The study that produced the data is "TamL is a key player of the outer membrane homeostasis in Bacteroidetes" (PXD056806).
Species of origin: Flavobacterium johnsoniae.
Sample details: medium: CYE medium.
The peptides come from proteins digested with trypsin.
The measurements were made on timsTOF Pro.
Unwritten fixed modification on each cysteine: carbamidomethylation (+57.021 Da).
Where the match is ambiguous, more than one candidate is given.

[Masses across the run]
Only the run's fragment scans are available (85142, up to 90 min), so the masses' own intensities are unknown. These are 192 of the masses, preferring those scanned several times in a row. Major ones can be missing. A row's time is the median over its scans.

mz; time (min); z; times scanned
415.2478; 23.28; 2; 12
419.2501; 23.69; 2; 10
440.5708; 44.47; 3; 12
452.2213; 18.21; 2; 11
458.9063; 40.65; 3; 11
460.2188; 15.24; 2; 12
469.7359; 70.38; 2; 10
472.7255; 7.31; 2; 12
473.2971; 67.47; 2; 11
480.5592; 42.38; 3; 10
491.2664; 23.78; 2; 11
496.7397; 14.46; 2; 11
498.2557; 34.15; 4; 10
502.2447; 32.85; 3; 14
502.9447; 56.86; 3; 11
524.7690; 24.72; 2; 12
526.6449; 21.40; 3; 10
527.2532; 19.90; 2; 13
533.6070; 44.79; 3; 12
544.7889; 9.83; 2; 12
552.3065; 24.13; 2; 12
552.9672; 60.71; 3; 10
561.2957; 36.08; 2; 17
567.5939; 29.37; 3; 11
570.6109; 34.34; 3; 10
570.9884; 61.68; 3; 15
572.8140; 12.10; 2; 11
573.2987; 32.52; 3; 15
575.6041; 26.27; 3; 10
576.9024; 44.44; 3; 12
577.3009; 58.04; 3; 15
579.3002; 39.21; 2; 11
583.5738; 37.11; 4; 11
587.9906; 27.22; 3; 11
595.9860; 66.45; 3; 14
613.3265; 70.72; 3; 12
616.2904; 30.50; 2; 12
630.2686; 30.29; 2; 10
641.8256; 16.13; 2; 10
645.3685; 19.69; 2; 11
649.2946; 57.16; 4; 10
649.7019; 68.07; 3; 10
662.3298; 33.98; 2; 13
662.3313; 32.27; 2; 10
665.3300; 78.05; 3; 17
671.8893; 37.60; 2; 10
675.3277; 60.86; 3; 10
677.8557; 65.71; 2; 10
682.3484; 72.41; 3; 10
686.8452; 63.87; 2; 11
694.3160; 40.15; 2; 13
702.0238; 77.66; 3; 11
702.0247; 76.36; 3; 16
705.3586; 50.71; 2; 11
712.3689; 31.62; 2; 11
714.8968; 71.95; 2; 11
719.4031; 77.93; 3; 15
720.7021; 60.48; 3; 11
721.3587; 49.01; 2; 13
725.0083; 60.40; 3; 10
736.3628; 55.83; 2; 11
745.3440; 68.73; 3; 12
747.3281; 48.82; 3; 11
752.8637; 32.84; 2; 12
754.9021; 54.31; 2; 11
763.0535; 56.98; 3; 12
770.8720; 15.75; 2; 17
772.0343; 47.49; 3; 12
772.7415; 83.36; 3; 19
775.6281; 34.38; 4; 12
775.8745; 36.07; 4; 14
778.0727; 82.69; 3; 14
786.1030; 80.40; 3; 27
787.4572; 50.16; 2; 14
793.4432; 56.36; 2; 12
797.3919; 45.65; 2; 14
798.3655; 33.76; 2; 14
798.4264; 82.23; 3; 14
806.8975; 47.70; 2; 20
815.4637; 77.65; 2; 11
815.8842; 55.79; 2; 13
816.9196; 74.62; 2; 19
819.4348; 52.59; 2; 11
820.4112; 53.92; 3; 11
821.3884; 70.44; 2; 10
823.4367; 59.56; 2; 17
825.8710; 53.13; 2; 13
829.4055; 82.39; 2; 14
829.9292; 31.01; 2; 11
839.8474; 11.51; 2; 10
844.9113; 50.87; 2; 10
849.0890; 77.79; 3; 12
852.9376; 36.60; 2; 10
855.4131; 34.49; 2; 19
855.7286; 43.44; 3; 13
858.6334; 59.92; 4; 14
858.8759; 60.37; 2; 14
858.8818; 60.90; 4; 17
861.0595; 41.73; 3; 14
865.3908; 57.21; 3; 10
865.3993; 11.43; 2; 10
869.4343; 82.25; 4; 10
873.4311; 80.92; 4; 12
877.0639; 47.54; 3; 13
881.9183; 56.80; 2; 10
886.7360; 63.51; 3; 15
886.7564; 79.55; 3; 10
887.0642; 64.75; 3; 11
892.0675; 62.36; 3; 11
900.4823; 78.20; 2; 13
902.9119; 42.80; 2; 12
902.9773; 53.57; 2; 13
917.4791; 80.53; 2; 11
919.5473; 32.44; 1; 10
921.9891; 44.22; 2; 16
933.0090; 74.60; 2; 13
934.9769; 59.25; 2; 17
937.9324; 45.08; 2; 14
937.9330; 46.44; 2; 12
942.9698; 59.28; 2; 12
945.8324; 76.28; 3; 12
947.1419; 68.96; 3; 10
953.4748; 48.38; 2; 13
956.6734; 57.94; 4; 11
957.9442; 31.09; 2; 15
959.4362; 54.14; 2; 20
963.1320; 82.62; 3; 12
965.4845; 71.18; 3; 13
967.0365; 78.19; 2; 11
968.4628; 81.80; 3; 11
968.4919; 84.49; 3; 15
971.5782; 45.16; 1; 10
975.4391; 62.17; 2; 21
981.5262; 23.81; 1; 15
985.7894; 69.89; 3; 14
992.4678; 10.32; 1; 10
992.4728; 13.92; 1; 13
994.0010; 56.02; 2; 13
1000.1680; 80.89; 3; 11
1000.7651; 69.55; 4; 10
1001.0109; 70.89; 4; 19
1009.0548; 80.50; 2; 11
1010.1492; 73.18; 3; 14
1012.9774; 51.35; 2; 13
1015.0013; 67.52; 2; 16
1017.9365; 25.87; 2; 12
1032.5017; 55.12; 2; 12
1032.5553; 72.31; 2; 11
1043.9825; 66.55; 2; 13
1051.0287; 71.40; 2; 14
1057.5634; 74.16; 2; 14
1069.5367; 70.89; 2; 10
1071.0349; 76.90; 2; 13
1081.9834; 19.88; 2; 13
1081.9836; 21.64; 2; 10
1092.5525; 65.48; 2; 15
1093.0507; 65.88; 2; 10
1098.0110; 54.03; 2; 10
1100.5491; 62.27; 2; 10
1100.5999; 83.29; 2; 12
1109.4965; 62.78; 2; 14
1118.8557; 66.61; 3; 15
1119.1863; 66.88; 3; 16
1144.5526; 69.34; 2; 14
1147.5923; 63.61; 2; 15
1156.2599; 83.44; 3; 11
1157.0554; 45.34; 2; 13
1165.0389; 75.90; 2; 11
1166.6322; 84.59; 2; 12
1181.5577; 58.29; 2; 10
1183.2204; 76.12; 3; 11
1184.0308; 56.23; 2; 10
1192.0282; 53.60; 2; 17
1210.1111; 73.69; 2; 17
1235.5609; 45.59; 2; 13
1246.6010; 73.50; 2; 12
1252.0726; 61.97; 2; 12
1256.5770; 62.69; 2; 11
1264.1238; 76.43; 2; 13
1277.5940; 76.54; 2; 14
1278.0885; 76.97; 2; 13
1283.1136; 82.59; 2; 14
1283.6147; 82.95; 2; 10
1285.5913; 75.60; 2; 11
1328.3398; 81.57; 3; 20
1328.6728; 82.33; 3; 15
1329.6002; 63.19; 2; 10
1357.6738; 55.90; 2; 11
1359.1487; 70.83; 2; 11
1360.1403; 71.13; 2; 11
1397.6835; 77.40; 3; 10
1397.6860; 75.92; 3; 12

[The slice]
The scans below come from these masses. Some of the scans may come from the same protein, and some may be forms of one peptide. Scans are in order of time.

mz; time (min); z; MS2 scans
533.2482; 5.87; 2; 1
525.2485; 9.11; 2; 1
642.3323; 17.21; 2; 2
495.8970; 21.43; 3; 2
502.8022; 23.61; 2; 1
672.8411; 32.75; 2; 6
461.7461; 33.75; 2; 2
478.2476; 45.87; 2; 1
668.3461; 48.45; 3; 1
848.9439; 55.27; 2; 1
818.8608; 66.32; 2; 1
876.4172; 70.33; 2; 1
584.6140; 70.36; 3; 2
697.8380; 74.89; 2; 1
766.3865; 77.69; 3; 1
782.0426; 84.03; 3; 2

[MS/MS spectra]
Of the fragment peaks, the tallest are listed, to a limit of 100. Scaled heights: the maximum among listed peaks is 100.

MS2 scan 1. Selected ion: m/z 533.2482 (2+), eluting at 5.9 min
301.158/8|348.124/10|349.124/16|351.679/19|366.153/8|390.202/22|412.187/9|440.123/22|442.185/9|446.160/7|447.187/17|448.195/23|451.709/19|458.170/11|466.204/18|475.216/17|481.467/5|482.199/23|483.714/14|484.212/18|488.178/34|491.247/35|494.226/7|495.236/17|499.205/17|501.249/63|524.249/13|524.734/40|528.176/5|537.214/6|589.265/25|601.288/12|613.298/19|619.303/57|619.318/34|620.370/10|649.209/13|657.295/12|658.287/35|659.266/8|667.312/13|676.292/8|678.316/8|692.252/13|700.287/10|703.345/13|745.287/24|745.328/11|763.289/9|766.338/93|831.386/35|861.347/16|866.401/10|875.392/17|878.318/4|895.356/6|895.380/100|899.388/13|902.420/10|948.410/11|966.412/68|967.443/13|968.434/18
Plausible peptides:
- VAEM[Oxidation]QTGEGK - 0.99
Labelled peaks: [(895.380, "y8"), (766.338, "y7"), (966.412, "y9"), (501.249, "parent-CH4SO^2"), (619.303, "y6"), (524.734, "parent-NH3^2"), (491.247, "y5"), (831.386, "y8-CH4SO"), (658.287, "b6-H2O"), (448.195, "y8^2"), (390.202, "y4"), (447.187, "b4"), (483.714, "y9^2"), (524.249, "parent-H2O^2"), (601.288, "y6-H2O"), (948.410, "y9-H2O"), (902.420, "y9-CH4SO"), (348.124, "internal AEM[Oxidation]"), (659.266, "b6-NH3"), (676.292, "b6")]

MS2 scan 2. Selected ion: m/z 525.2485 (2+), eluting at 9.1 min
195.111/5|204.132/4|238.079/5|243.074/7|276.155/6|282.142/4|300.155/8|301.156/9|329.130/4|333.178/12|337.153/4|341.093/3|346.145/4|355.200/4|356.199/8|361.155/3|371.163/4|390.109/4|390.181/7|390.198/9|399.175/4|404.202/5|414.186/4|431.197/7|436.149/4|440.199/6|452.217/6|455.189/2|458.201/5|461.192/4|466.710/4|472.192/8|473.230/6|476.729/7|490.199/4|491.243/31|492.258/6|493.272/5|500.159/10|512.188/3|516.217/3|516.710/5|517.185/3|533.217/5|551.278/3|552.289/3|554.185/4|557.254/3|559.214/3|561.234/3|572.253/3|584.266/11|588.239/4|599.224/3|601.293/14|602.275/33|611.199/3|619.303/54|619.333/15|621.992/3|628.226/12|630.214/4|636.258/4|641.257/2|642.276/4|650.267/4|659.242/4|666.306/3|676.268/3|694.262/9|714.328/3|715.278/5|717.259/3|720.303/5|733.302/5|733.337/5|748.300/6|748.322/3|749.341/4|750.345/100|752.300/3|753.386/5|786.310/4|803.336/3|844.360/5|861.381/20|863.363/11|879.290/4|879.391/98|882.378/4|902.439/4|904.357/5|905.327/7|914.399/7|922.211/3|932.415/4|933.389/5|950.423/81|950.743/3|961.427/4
Compared with scan 1, the neutral mass is about 16.00 Da lighter. Recurring here: that scan's y4, y5 and y6. Moved by the same mass, divided by the ion's charge: scan 1's b4 to 431.197, y7 to 750.345, y8 to 879.391, y8^2 to 440.199, y9 to 950.423.
Plausible peptides:
- VAEMQTGEGK - 0.99
Labelled peaks: [(750.345, "y7"), (879.391, "y8"), (950.423, "y9"), (619.303, "y6"), (602.275, "y6-NH3"), (491.243, "y5"), (861.381, "y8-H2O"), (601.293, "y6-H2O"), (333.178, "y3"), (390.198, "y4"), (301.156, "y6-H2O^2"), (300.155, "b3"), (431.197, "b4"), (473.230, "y5-H2O"), (440.199, "y8^2"), (933.389, "y9-NH3"), (490.199, "internal EMQT"), (466.710, "y9-H2O^2"), (204.132, "y2"), (282.142, "b3-H2O"), (932.415, "y9-H2O"), (361.155, "internal MQT")]

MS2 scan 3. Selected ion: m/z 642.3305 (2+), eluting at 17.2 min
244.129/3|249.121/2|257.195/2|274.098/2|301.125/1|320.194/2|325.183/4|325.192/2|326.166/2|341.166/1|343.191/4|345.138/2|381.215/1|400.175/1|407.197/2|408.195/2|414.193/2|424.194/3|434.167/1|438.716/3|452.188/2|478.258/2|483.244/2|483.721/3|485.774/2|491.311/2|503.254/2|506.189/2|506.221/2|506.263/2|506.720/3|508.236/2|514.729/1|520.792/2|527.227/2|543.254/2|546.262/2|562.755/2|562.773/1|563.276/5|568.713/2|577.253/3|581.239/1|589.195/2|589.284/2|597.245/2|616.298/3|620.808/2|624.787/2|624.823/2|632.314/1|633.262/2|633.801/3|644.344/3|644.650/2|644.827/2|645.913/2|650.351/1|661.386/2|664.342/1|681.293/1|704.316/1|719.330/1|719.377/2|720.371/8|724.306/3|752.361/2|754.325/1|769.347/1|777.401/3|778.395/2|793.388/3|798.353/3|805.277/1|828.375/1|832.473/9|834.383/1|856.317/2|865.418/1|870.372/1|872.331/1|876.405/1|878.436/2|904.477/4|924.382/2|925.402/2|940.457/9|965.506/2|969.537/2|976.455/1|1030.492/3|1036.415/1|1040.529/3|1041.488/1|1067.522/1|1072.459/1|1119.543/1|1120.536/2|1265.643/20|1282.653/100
Plausible peptides:
- ENAHIEVTATAK - 0.60
Labelled peaks: [(832.473, "y8"), (438.716, "b8-H2O^2"), (793.388, "b7"), (424.194, "a4"), (452.188, "b4"), (1120.536, "b11-NH3"), (483.244, "b9^2"), (520.792, "y10^2"), (969.537, "y9"), (1119.543, "b11-H2O"), (876.405, "b8-H2O")]
Further peaks fit a co-eluting peptide: DKVYGPGNAYAK, charge 2, m/z 641.82; its peaks: b2 244.129, y3 381.215, b4 506.263, y7 720.371, y9 940.457

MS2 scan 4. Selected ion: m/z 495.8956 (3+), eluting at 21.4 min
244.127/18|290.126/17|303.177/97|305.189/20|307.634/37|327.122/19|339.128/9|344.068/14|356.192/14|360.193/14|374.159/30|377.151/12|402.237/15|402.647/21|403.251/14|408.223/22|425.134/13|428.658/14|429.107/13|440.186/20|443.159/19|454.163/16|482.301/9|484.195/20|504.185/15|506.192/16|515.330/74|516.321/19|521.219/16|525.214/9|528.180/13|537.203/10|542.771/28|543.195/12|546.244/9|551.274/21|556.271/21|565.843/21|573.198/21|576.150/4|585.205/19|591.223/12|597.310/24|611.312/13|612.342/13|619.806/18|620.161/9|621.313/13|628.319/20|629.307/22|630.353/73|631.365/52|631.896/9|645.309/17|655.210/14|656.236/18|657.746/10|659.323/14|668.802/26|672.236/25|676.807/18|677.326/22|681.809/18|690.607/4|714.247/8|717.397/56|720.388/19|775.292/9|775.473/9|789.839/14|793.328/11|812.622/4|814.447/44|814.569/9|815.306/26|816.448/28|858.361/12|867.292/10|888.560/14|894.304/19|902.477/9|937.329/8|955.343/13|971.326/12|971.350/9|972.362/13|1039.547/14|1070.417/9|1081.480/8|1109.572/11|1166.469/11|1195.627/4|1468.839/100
Plausible peptides:
- DNM[Oxidation]AHSPSDLVQR - 0.99
Labelled peaks: [(303.177, "y2"), (515.330, "y4"), (630.353, "y5"), (717.397, "y6"), (814.447, "y7"), (672.236, "b6"), (677.326, "y12-NH3^2"), (585.205, "b5"), (619.806, "y11-H2O^2"), (428.658, "b8^2"), (655.210, "b6-NH3"), (612.342, "y5-H2O"), (1166.469, "b11-NH3"), (1109.572, "y10"), (971.350, "b9")]

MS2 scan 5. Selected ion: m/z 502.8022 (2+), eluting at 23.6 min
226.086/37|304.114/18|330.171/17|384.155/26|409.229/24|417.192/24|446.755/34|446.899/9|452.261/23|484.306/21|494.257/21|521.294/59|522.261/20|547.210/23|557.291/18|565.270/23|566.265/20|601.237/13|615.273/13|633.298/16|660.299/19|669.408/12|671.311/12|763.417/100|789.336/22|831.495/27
Plausible peptides:
- LKIESSLSK - 0.90
Labelled peaks: [(763.417, "y7"), (521.294, "y5"), (484.306, "b4"), (304.114, "internal ESS"), (633.298, "y6-NH3")]

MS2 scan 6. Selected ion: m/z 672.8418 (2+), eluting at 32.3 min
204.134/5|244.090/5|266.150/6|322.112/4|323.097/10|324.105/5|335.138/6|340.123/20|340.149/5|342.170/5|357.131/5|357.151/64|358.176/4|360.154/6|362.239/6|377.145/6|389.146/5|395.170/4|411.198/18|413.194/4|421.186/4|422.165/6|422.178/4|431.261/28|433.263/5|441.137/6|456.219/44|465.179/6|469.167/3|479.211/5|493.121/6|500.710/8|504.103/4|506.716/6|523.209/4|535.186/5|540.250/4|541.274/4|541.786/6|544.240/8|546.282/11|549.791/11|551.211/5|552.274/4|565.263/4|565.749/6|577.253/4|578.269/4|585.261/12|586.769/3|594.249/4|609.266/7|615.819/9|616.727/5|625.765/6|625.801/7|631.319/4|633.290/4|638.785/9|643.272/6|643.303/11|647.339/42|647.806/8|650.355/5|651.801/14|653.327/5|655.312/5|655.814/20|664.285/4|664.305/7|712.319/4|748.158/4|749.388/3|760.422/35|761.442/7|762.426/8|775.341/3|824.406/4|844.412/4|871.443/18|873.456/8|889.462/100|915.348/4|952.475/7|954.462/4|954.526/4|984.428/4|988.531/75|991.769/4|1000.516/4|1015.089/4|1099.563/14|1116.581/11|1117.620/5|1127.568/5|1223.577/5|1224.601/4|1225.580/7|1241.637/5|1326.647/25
Plausible peptides:
- NNQVELTDNGIK - 0.99
Labelled peaks: [(889.462, "y8"), (988.531, "y9"), (357.151, "b3"), (456.219, "b4"), (647.339, "y6"), (760.422, "y7"), (431.261, "y4"), (340.123, "b3-NH3"), (871.443, "y8-H2O"), (1099.563, "y10-NH3"), (585.261, "b5"), (546.282, "y5"), (549.791, "y10-H2O^2"), (1116.581, "y10"), (615.819, "y11^2")]

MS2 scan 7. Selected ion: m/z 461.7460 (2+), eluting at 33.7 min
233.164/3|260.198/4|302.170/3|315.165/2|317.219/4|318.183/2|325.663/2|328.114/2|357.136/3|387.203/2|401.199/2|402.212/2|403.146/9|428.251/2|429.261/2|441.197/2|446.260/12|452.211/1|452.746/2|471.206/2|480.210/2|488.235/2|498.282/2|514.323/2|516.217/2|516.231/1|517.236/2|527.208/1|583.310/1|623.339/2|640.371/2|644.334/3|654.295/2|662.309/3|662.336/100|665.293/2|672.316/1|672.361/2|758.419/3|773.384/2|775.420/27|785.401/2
Plausible peptides:
- FLSEEGIK - 0.99
Labelled peaks: [(662.336, "y6"), (775.420, "y7"), (446.260, "y4"), (403.146, "internal SEEG"), (317.219, "y3"), (260.198, "y2"), (233.164, "a2"), (452.746, "parent-H2O^2"), (428.251, "y4-H2O")]

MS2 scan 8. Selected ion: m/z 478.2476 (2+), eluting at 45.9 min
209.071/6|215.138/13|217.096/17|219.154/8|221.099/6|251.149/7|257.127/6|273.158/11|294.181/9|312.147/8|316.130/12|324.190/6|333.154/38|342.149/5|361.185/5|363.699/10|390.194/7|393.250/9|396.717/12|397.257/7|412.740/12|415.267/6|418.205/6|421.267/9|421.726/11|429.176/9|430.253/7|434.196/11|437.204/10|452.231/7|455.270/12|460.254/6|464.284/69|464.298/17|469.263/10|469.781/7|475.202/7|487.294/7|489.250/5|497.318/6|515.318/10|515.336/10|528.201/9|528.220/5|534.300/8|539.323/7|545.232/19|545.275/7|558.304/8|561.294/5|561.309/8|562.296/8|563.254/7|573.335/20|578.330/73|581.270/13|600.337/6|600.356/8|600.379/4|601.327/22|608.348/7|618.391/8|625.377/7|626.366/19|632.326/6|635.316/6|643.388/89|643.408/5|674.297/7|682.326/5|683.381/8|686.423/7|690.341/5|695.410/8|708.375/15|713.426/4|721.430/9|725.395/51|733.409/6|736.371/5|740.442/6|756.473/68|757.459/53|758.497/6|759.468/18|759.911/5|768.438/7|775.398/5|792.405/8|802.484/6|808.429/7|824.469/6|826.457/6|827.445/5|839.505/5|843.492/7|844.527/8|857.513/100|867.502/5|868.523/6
Plausible peptides:
- ETFNAFVK - 0.98
Labelled peaks: [(578.330, "y5"), (464.284, "y4"), (725.395, "y6"), (333.154, "internal FNA"), (545.232, "b5-H2O"), (708.375, "y6-NH3"), (393.250, "y3"), (561.309, "y5-NH3"), (563.254, "b5"), (808.429, "y7-H2O"), (826.457, "y7")]

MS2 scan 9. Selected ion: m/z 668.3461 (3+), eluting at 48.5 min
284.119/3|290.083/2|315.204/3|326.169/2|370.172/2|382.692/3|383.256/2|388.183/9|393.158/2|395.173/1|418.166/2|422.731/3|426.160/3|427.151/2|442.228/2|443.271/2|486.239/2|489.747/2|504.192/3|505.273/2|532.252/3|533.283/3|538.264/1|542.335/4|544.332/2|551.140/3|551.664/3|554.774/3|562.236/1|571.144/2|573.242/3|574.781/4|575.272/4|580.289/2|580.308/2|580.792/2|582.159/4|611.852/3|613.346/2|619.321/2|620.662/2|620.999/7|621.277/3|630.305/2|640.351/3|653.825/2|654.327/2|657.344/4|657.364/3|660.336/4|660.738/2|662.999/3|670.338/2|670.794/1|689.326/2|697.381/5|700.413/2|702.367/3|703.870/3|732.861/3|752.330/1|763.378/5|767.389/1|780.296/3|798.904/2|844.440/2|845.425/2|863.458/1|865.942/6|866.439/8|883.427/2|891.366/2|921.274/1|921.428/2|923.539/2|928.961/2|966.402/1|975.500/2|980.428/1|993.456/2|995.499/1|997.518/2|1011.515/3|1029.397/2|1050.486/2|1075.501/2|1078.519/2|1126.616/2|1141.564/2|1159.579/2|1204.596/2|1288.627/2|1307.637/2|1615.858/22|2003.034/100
Plausible peptides:
- SGKDPLVFMNEKDVQPAK - 0.99
Labelled peaks: [(2003.034, "parent"), (1615.858, "y14"), (388.183, "b4"), (866.439, "y15^2 isotope"), (865.942, "y15^2"), (697.381, "b7"), (542.335, "y5"), (702.367, "internal PLVFMN"), (657.364, "y6"), (1011.515, "y9-NH3"), (422.731, "b8^2"), (315.204, "y3"), (928.961, "b17^2"), (844.440, "b8"), (580.792, "y10^2 isotope"), (326.169, "internal DPL"), (580.289, "y10^2"), (1141.564, "y10-H2O"), (654.327, "y11^2 isotope"), (580.308, "b6-H2O"), (393.158, "internal FMN"), (370.172, "b4-H2O"), (653.825, "y11^2"), (1288.627, "y11-H2O"), (1159.579, "y10"), (975.500, "b9")]

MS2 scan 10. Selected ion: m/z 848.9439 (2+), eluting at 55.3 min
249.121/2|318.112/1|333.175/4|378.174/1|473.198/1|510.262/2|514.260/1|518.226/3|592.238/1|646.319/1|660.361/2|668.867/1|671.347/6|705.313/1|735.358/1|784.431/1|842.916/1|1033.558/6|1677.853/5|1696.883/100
Plausible peptides:
- EFSATKPYIVIDGEK - 0.90
Labelled peaks: [(1696.883, "parent"), (1033.558, "y9"), (333.175, "y3"), (518.226, "b5-H2O"), (660.361, "y6"), (510.262, "b9-H2O^2"), (249.121, "a2"), (646.319, "b6-H2O"), (784.431, "y14^2")]

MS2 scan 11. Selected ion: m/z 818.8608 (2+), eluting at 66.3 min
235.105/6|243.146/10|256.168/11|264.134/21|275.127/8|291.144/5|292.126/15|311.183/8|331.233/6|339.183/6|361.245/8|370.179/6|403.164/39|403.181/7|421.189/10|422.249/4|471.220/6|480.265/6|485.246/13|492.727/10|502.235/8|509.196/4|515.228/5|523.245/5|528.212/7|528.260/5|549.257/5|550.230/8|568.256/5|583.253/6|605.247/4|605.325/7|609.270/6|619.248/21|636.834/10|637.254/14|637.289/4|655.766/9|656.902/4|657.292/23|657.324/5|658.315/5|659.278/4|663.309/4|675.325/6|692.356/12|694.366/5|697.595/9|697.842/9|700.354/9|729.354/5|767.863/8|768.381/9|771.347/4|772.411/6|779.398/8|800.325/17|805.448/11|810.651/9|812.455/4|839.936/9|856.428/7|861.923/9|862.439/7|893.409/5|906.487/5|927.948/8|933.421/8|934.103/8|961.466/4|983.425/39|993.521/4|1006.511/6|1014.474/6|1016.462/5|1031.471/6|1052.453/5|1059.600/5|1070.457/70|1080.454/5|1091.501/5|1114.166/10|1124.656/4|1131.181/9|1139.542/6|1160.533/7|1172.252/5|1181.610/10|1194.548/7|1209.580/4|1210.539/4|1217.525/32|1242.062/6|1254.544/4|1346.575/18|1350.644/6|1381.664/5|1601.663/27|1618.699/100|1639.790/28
Plausible peptides:
- QYQFSYYGDFYR - 0.99
Labelled peaks: [(1070.457, "y8"), (403.164, "b3-NH3"), (983.425, "y7"), (1217.525, "y9"), (657.292, "y5"), (264.134, "a2"), (800.325, "b6-NH3"), (292.126, "b2"), (637.254, "b5-NH3"), (485.246, "y3"), (550.230, "b4-NH3"), (609.270, "y9^2"), (583.253, "y4-NH3"), (1052.453, "y8-H2O")]

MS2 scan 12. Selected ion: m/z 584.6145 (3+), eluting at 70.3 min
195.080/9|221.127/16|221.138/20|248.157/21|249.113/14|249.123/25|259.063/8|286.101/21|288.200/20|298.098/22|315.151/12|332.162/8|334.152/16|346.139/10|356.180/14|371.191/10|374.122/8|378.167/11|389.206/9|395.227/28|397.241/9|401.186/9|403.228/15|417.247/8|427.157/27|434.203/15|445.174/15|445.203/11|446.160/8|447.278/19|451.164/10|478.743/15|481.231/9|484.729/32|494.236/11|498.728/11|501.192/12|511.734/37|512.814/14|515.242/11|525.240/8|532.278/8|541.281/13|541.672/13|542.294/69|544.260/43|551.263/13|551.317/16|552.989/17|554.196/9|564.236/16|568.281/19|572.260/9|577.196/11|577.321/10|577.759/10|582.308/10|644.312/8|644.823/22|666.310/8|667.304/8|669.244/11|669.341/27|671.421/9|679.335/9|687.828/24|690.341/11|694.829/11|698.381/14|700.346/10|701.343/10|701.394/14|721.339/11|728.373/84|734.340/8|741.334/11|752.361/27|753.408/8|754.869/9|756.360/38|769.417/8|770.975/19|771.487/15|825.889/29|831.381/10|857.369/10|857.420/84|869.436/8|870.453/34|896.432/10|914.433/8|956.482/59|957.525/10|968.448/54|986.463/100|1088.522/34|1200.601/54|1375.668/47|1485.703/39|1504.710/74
Plausible peptides:
- TFESSLMSLSHDELR - 0.99
Labelled peaks: [(956.482, "y8"), (1200.601, "y10"), (544.260, "y9^2"), (1485.703, "y13-H2O"), (756.360, "y6"), (825.889, "y14^2"), (669.341, "y5"), (752.361, "y13^2"), (249.123, "b2"), (687.828, "y12^2"), (288.200, "y2"), (221.127, "a2"), (478.743, "y8^2"), (378.167, "b3"), (515.242, "y4-NH3"), (679.335, "y12-NH3^2"), (532.278, "y4"), (417.247, "y3"), (644.312, "y11^2"), (869.436, "y7"), (332.162, "internal SLM")]

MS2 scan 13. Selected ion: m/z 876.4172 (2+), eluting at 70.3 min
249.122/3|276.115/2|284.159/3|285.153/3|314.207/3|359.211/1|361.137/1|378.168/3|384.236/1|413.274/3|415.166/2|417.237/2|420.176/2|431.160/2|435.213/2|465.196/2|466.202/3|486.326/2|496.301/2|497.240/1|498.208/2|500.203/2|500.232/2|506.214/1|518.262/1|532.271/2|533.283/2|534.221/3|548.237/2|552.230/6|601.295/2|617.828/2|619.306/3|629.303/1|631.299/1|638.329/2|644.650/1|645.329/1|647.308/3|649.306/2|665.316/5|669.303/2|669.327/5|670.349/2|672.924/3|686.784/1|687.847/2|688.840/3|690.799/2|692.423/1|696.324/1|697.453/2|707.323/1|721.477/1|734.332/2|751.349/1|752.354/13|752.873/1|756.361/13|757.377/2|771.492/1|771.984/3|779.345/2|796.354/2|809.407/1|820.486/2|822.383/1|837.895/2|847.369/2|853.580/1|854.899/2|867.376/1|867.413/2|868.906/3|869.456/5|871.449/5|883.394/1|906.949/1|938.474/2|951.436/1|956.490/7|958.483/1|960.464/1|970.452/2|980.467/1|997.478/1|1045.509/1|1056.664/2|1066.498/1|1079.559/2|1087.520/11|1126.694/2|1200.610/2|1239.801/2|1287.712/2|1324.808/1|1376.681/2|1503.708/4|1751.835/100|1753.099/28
Same neutral mass as scan 12, in a different charge state and at about the same time. The peaks in common include that scan's b2, b3, y4, y5, y6, y8, y10 and y13^2.
Plausible peptides:
- TFESSLMSLSHDELR - 0.99
Labelled peaks: [(1751.835, "parent"), (752.354, "y13^2"), (756.361, "y6"), (1087.520, "y9"), (956.490, "y8"), (552.230, "b5"), (869.456, "y7"), (665.316, "b6"), (669.327, "y5"), (1503.708, "y13"), (249.122, "b2"), (534.221, "b5-H2O"), (378.168, "b3"), (647.308, "b6-H2O"), (867.413, "parent-H2O^2"), (938.474, "y8-H2O"), (1200.610, "y10"), (796.354, "b7"), (465.196, "b4"), (687.847, "y12^2"), (532.271, "y4"), (883.394, "b8")]

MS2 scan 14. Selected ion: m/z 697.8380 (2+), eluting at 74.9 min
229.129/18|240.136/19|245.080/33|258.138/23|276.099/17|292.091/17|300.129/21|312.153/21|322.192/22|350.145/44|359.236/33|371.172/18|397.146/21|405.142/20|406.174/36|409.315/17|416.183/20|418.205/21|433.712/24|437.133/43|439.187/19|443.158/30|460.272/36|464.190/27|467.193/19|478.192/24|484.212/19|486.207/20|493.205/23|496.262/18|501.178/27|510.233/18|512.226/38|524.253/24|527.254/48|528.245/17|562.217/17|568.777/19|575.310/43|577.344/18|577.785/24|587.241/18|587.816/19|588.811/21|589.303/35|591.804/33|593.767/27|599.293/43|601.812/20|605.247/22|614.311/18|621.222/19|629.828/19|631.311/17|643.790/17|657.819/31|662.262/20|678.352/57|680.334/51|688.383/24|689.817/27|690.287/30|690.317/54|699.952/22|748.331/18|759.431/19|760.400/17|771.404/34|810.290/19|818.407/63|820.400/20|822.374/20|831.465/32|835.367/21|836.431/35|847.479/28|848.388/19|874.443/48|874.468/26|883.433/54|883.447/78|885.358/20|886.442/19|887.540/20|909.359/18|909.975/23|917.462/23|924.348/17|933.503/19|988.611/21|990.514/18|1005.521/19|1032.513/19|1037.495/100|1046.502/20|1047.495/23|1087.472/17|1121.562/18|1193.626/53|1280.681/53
Plausible peptides:
- EDIYDAIDALEK - 0.90
Labelled peaks: [(1037.495, "y9"), (874.443, "y8"), (575.310, "y5"), (460.272, "y4"), (245.080, "b2"), (688.383, "y6"), (258.138, "y2-H2O"), (759.431, "y7")]
Further peaks fit a co-eluting peptide: M[Oxidation]GAECIMDLLAR, charge 2, m/z 698.33; its peaks: b3 276.099, y3 359.236, b4 405.142, y7 831.465

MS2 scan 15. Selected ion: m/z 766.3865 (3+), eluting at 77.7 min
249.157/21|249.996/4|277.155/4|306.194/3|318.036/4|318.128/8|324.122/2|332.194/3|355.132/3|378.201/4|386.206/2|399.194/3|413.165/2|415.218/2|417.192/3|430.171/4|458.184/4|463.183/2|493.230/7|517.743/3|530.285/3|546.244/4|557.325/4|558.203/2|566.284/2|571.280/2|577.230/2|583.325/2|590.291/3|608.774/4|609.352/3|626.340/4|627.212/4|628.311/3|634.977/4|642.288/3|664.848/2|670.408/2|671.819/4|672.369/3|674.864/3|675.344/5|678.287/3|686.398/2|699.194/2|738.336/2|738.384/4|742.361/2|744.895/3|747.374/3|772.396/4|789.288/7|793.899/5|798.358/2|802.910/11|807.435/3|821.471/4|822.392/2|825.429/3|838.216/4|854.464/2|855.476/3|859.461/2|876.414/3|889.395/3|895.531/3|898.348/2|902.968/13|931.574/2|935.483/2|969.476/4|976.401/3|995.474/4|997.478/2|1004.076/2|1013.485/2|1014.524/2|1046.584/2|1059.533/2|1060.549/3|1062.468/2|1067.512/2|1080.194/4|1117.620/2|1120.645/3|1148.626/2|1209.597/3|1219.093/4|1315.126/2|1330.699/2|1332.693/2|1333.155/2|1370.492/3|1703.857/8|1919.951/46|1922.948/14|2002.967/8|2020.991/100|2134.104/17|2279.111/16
Plausible peptides:
- YLTDTVEEETANDIKEVLSK - 0.90
Labelled peaks: [(2020.991, "y18"), (1919.951, "y17"), (249.157, "a2"), (2134.104, "y19"), (902.968, "y16^2"), (802.910, "y14^2"), (2002.967, "y18-H2O"), (318.128, "internal TDT"), (1703.857, "y15"), (493.230, "b4"), (675.344, "b6-H2O"), (793.899, "y14-H2O^2"), (378.201, "b3"), (738.384, "y13^2"), (277.155, "b2"), (557.325, "y5-H2O"), (609.352, "y11^2"), (664.848, "y12-H2O^2"), (1067.512, "b19-NH3^2"), (822.392, "b7"), (1062.468, "b9-H2O"), (686.398, "y6-NH3")]

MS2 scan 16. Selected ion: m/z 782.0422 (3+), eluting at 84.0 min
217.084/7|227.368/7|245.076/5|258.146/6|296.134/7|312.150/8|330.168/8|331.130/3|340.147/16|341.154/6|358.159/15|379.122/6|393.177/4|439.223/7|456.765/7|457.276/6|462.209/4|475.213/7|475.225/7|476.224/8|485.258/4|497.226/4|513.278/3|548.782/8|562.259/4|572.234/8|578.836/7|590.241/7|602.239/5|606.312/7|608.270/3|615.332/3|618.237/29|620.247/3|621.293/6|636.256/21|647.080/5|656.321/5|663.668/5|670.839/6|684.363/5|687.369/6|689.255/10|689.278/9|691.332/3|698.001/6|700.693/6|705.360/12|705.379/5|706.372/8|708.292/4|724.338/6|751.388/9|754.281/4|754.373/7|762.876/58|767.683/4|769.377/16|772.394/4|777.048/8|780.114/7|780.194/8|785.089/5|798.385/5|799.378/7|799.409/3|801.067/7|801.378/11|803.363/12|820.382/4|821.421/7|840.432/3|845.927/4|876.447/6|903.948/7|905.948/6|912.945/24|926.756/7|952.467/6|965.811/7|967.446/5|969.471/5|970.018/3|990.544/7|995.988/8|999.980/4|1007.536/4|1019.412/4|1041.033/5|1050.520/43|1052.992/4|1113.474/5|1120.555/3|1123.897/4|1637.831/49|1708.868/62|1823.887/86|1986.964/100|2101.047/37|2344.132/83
Compared with scan 14, this peptide measures about 949.44 Da heavier. The peaks in common include that scan's b2. Shifted by that mass: scan 14's y6 to 1637.831 (y14 here), y7 to 1708.868 (y15 here), y8 to 1823.887 (y16 here), y9 to 1986.964 (y17 here).
Plausible peptides:
- EDIYDAIDALEKEAYEISEK - 0.90
Labelled peaks: [(1986.964, "y17"), (1823.887, "y16"), (1708.868, "y15"), (762.876, "y13^2"), (1637.831, "y14"), (1050.520, "y18^2"), (618.237, "b5-H2O"), (636.256, "b5"), (340.147, "b3-H2O"), (358.159, "b3"), (705.360, "y12^2"), (689.278, "b6-H2O"), (330.168, "a3"), (476.224, "y8-NH3^2"), (548.782, "y9^2"), (903.948, "y16-NH3^2"), (754.373, "y13-NH3^2"), (217.084, "a2"), (258.146, "y2-H2O"), (245.076, "b2"), (820.382, "b7"), (845.927, "y15-H2O^2")]

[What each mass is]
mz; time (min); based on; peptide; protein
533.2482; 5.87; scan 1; VAEM[Oxidation]QTGEGK; secA
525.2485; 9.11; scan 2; VAEMQTGEGK; secA
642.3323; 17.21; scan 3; ENAHIEVTATAK (uncertain); secA, if the peptide is right
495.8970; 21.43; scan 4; DNM[Oxidation]AHSPSDLVQR; secA
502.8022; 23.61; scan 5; LKIESSLSK; Uncharacterized protein (A5FJV6)
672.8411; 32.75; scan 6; NNQVELTDNGIK; secA
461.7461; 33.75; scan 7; FLSEEGIK; secA
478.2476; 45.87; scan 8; ETFNAFVK; Uncharacterized protein (A5FJV6)
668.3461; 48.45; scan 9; SGKDPLVFMNEKDVQPAK; Uncharacterized protein (A5FJV6)
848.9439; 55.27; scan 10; EFSATKPYIVIDGEK; secA
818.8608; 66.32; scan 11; QYQFSYYGDFYR; Uncharacterized protein (A5FJV6)
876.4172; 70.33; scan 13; TFESSLMSLSHDELR; secA
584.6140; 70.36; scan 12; TFESSLMSLSHDELR; secA
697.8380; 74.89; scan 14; EDIYDAIDALEK; secA
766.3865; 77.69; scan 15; YLTDTVEEETANDIKEVLSK; Uncharacterized protein (A5FJV6)
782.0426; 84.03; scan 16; EDIYDAIDALEKEAYEISEK; secA

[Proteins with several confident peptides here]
- Scans 1, 2, 4, 6, 7, 10, 12, 13, 14 and 16: 8 peptides of Protein translocase subunit SecA (secA, A5F9W6). These scans cover residues 32-46, 84-103, 139-153, 189-198, 280-292, 385-392 and 425-436 of its 1114 residues. Scan 3 may belong here too.
- Scans 5, 8, 9, 11 and 15: 5 peptides of Uncharacterized protein (Fjoh_1486, A5FJV6). These scans cover residues 200-217, 283-291, 317-324, 390-401 and 729-748 of its 754 residues.